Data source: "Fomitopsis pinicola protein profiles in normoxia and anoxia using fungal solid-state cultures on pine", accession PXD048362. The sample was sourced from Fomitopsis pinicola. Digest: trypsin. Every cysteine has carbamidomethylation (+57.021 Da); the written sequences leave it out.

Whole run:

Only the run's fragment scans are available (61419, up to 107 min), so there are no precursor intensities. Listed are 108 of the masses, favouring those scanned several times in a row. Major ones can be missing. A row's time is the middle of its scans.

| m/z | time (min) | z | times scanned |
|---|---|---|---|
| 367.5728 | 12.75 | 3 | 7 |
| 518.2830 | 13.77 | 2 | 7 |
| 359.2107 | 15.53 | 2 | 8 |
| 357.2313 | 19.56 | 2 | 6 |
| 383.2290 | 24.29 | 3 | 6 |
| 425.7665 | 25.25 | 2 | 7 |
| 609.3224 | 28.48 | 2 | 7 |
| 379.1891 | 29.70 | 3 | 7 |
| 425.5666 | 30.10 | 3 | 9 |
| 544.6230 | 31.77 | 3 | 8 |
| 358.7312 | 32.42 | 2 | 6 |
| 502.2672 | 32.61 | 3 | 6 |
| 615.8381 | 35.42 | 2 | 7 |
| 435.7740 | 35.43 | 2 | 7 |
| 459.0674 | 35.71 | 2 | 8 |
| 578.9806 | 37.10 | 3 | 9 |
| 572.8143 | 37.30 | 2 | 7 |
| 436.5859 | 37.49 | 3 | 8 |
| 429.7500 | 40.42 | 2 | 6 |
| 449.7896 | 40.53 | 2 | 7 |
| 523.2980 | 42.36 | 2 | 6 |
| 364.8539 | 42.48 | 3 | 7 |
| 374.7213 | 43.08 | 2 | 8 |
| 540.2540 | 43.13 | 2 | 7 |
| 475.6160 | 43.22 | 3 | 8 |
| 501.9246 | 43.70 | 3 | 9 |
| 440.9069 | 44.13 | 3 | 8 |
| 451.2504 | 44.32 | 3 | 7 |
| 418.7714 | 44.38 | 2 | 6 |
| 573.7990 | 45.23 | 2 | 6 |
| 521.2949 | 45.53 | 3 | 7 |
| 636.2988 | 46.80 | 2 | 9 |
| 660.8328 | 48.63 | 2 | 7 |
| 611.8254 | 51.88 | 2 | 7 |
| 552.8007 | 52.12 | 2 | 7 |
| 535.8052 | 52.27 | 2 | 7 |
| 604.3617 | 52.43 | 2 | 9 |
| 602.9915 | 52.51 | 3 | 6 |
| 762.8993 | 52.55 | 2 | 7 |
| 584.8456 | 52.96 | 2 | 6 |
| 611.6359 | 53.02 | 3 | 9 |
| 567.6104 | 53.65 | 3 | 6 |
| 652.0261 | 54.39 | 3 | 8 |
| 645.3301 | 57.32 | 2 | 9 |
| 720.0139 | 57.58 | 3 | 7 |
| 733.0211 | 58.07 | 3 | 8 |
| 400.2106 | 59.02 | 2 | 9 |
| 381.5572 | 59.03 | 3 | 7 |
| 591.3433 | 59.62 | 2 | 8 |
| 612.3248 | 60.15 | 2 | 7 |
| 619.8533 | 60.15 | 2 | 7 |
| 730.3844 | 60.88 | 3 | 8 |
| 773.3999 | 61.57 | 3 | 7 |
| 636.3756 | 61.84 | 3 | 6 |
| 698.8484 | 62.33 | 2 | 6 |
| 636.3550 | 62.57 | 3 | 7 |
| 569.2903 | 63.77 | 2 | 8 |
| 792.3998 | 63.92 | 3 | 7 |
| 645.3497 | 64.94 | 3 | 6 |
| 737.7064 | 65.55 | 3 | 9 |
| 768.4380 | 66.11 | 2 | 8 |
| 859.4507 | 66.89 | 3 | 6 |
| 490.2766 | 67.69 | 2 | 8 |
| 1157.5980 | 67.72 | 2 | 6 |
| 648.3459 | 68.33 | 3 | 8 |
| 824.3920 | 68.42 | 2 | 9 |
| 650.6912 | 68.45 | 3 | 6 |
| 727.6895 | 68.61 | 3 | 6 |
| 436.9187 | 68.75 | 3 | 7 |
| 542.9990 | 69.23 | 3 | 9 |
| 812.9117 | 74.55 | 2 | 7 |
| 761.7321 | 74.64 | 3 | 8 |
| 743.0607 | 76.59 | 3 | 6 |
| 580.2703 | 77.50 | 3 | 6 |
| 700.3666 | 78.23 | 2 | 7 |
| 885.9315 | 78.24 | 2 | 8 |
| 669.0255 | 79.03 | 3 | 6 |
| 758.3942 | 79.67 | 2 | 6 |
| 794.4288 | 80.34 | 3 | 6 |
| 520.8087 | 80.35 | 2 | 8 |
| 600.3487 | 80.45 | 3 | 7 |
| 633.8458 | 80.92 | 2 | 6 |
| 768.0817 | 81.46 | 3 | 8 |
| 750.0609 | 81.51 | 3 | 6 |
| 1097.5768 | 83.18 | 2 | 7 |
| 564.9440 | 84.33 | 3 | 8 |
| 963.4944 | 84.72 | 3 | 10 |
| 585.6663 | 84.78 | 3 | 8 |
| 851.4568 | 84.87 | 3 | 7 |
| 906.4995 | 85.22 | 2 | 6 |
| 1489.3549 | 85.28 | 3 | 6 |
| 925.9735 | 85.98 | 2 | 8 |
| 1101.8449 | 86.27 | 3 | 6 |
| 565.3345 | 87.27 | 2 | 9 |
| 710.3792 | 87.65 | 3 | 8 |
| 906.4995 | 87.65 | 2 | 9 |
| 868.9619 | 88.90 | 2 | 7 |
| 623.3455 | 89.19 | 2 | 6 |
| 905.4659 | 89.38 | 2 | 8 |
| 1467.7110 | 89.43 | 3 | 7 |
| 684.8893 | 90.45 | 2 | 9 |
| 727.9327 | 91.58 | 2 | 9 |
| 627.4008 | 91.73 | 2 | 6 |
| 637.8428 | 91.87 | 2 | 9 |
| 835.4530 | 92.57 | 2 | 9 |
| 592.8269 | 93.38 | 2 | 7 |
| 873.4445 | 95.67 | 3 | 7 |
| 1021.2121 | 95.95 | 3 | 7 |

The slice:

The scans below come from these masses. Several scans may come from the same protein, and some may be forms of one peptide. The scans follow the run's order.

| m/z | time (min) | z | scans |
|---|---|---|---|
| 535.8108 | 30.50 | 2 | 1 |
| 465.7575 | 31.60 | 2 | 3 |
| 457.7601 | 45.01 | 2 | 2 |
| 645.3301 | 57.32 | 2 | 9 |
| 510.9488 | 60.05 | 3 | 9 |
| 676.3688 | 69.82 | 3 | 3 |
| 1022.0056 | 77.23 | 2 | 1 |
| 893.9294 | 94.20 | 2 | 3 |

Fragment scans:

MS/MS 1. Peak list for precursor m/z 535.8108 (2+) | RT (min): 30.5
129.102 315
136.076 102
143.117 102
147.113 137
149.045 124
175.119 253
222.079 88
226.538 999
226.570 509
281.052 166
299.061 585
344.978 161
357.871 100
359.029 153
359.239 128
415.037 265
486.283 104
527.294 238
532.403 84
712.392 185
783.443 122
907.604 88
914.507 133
Best match: RMVVPEALR
Confidence: 0.75
Next best: nothing close
Annotated peaks: y1 at 175.119 | y3 at 359.239 | y8 at 914.507 | b4 at 486.283 | b6 at 712.392 | parent-NH3++ at 527.294

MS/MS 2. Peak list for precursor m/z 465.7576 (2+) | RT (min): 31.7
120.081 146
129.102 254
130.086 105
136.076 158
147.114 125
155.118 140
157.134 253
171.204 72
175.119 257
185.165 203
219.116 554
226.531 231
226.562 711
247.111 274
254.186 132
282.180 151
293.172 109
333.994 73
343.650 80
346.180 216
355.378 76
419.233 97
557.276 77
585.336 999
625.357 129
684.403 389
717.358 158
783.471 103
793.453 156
Best match: M[Oxidation]VVPEALR
Confidence: 0.99
Next best: nothing close
Annotated peaks: y1 at 175.119 | y5 at 585.336 | y5++ at 293.172 | y6 at 684.403 | y7 at 783.471 | b2 at 247.111 | b3 at 346.180 | b3-CH4SO at 282.180 | a2 at 219.116

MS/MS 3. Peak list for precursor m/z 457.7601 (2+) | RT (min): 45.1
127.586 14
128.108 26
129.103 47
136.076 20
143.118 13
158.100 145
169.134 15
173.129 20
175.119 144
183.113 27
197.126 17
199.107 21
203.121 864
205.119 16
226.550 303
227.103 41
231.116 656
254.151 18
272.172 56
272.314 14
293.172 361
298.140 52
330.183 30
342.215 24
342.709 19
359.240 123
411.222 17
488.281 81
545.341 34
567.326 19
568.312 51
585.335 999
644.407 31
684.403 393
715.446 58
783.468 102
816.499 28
Relative to scan 2, the neutral mass is about 16.00 Da lighter. The peaks in common include that scan's y1, y5, y5++, y6 and y7. Moved by the same mass: scan 2's b2 to 231.116, b3 to 330.183.
Best match: MVVPEALR
Confidence: 0.99
Next best: nothing close
Annotated peaks: y1 at 175.119 | y3 at 359.240 | y4 at 488.281 | y5 at 585.335 | y5++ at 293.172 | y6 at 684.403 | y6++ at 342.709 | y7 at 783.468 | b2 at 231.116 | b3 at 330.183 | y3-NH3 at 342.215 | y5-H2O at 567.326 | y5-NH3 at 568.312 | a2 at 203.121 | internal PE-CO at 199.107 | internal PE at 227.103 | internal PEA at 298.140 | internal PEAL at 411.222

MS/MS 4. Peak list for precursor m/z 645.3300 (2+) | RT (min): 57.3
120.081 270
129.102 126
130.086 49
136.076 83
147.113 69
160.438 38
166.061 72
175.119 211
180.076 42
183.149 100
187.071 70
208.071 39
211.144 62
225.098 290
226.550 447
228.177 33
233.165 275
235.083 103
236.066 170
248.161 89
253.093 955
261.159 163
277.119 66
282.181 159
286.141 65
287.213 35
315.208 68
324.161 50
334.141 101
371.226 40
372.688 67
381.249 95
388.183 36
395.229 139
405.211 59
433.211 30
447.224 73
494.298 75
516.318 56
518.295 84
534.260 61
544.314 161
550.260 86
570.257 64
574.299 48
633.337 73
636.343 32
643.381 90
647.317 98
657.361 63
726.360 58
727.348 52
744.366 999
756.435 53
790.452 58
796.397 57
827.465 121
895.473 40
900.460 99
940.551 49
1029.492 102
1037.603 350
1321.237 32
Best match: LFEGVPPPYDR
Confidence: 0.99
Next best: nothing close
Annotated peaks: y1 at 175.119 | y4 at 550.260 | y5 at 647.317 | y5++ at 324.161 | y6 at 744.366 | y6++ at 372.688 | y8 at 900.460 | y9 at 1029.492 | b2 at 261.159 | b4 at 447.224 | y6-H2O at 726.360 | y6-NH3 at 727.348 | a2 at 233.165 | internal EGV at 286.141 | internal FEG at 334.141 | internal FEGV at 433.211 | internal PPPYD at 570.257 | Imm-F at 120.081 | Imm-Y at 136.076
Likely co-fragmented peptide: DHPLAVYVFTK (2+), giving y1 at 147.113 | y2 at 248.161 | b2 at 253.093 | y3 at 395.229 | y4 at 494.298 | b6 at 633.337 | y5 at 657.361 | b7 at 796.397 | y7 at 827.465 | y8 at 940.551 | y9 at 1037.603

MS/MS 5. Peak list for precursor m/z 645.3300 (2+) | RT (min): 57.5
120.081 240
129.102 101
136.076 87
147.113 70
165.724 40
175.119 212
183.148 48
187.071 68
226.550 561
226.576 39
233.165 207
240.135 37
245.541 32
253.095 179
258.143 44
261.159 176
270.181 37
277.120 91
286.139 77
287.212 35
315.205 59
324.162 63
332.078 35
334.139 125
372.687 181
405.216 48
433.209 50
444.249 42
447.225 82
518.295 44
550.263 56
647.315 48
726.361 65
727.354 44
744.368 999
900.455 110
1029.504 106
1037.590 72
The same precursor as scan 4 and at about the same time. Shared peaks include scan 4's y1, y4, y5, y5++, y6, y6++, y8 and y9.
Best match: LFEGVPPPYDR
Confidence: 0.99
Next best: nothing close
Annotated peaks: y1 at 175.119 | y4 at 550.263 | y5 at 647.315 | y5++ at 324.162 | y6 at 744.368 | y6++ at 372.687 | y8 at 900.455 | y9 at 1029.504 | b2 at 261.159 | b4 at 447.225 | y6-H2O at 726.361 | a2 at 233.165 | internal EG at 187.071 | internal FE at 277.120 | internal EGV at 286.139 | internal FEG at 334.139 | internal FEGV at 433.209 | Imm-F at 120.081 | Imm-Y at 136.076

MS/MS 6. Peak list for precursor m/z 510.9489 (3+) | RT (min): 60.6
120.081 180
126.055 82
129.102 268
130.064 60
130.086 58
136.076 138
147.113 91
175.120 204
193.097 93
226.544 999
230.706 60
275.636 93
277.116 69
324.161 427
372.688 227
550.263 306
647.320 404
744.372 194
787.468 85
Relative to scan 4, the neutral mass is about 241.18 Da heavier. Shared peaks include scan 4's y1, y4, y5, y5++, y6 and y6++.
Best match: LKLFEGVPPPYDR
Confidence: 0.90
Next best: nothing close
Annotated peaks: y1 at 175.120 | y4 at 550.263 | y4++ at 275.636 | y5 at 647.320 | y5++ at 324.161 | y6 at 744.372 | y6++ at 372.688 | b7 at 787.468 | internal FE at 277.116 | Imm-F at 120.081 | Imm-Y at 136.076

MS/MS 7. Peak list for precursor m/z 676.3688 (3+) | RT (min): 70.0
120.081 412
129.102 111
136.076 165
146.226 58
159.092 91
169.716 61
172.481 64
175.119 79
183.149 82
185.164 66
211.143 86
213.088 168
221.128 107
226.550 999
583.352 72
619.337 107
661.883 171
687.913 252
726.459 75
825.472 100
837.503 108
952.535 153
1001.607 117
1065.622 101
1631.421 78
Best match: [Acetyl]-STFSSTPIVIDGKGHLLGR
Confidence: 0.90
Next best: nothing close
Annotated peaks: y1 at 175.119 | y8 at 837.503 | y9 at 952.535 | y10 at 1065.622 | y13++ at 687.913 | y16++ at 825.472 | b2-H2O at 213.088 | Imm-F at 120.081

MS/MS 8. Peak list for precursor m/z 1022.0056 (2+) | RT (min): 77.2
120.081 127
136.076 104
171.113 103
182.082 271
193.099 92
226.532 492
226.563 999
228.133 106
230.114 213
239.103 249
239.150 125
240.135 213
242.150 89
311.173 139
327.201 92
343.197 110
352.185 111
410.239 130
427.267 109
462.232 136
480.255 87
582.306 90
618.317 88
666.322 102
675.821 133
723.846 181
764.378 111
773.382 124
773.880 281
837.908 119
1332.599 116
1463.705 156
Best match: QKAVADTASSFENLTQLGY
Confidence: 0.60
Next best: nothing close
Annotated peaks: y1 at 182.082 | y2 at 239.103 | y3 at 352.185 | b4 at 427.267 | y4-H2O at 462.232 | b2-H2O at 239.150 | b2-NH3 at 240.135 | b3-NH3 at 311.173 | b4-NH3 at 410.239 | b13-NH3 at 1332.599 | b13-H2O++ at 666.322 | b15-H2O++ at 773.382 | b15-NH3++ at 773.880 | b16-NH3++ at 837.908 | internal AV at 171.113 | internal NL at 228.133 | internal TQ at 230.114 | internal QL at 242.150 | internal LTQ at 343.197 | Imm-F at 120.081 | Imm-Y at 136.076

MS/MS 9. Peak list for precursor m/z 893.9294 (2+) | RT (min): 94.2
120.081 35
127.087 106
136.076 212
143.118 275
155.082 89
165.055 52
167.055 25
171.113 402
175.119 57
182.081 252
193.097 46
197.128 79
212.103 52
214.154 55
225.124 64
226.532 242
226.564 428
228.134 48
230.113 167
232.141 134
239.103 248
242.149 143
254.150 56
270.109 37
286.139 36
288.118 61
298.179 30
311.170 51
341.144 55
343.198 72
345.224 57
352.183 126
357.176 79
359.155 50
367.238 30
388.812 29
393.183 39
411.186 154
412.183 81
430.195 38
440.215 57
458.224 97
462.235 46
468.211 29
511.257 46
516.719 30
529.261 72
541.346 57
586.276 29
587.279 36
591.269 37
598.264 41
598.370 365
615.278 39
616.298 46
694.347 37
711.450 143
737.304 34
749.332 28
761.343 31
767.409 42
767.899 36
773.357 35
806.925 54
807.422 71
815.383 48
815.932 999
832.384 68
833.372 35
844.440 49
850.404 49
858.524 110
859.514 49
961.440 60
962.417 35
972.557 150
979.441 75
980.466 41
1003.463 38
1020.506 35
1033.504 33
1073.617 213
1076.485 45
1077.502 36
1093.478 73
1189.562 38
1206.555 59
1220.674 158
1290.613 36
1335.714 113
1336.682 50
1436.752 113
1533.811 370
Best match: AVADTASSFENLTQLGY
Confidence: 0.99
Next best: nothing close
Annotated peaks: y1 at 182.081 | y2 at 239.103 | y3 at 352.183 | b2 at 171.113 | b3 at 242.149 | b4 at 357.176 | b5 at 458.224 | b6 at 529.261 | b7 at 616.298 | b9 at 850.404 | b10 at 979.441 | b11 at 1093.478 | b12 at 1206.555 | y4-H2O at 462.235 | b5-H2O at 440.215 | b6-H2O at 511.257 | b9-H2O at 832.384 | a2 at 143.118 | a3 at 214.154 | internal ADT-H2O at 270.109 | internal VAD at 286.139 | internal ADT at 288.118 | internal LTQ at 343.198 | internal ADTA at 359.155 | Imm-F at 120.081 | Imm-Y at 136.076

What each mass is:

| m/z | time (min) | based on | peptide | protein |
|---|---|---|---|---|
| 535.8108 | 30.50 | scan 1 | RMVVPEALR (uncertain) | 60S ribosomal protein L13a (S8G0M7), if the peptide is right |
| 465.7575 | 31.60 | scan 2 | M[Oxidation]VVPEALR | 60S ribosomal protein L13a (S8G0M7) |
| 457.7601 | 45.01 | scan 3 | MVVPEALR | 60S ribosomal protein L13a (S8G0M7) |
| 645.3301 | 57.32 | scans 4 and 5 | LFEGVPPPYDR | 60S ribosomal protein L13a (S8G0M7) |
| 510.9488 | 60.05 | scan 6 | LKLFEGVPPPYDR | 60S ribosomal protein L13a (S8G0M7) |
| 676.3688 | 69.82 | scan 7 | [Acetyl]-STFSSTPIVIDGKGHLLGR | 60S ribosomal protein L13a (S8G0M7) |
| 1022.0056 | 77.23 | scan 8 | QKAVADTASSFENLTQLGY (uncertain) | 60S ribosomal protein L13a (S8G0M7), if the peptide is right |
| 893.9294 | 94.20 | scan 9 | AVADTASSFENLTQLGY | 60S ribosomal protein L13a (S8G0M7) |

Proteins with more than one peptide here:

- Scans 2, 3, 4, 5, 6, 7 and 9: 5 peptides of 60S ribosomal protein L13a (FOMPIDRAFT_1022092, S8G0M7, Fomitopsis schrenkii). These scans cover residues 2-20, 105-117, 121-128 and 184-200 of its 200 residues. Scans 1 and 8 may belong here too.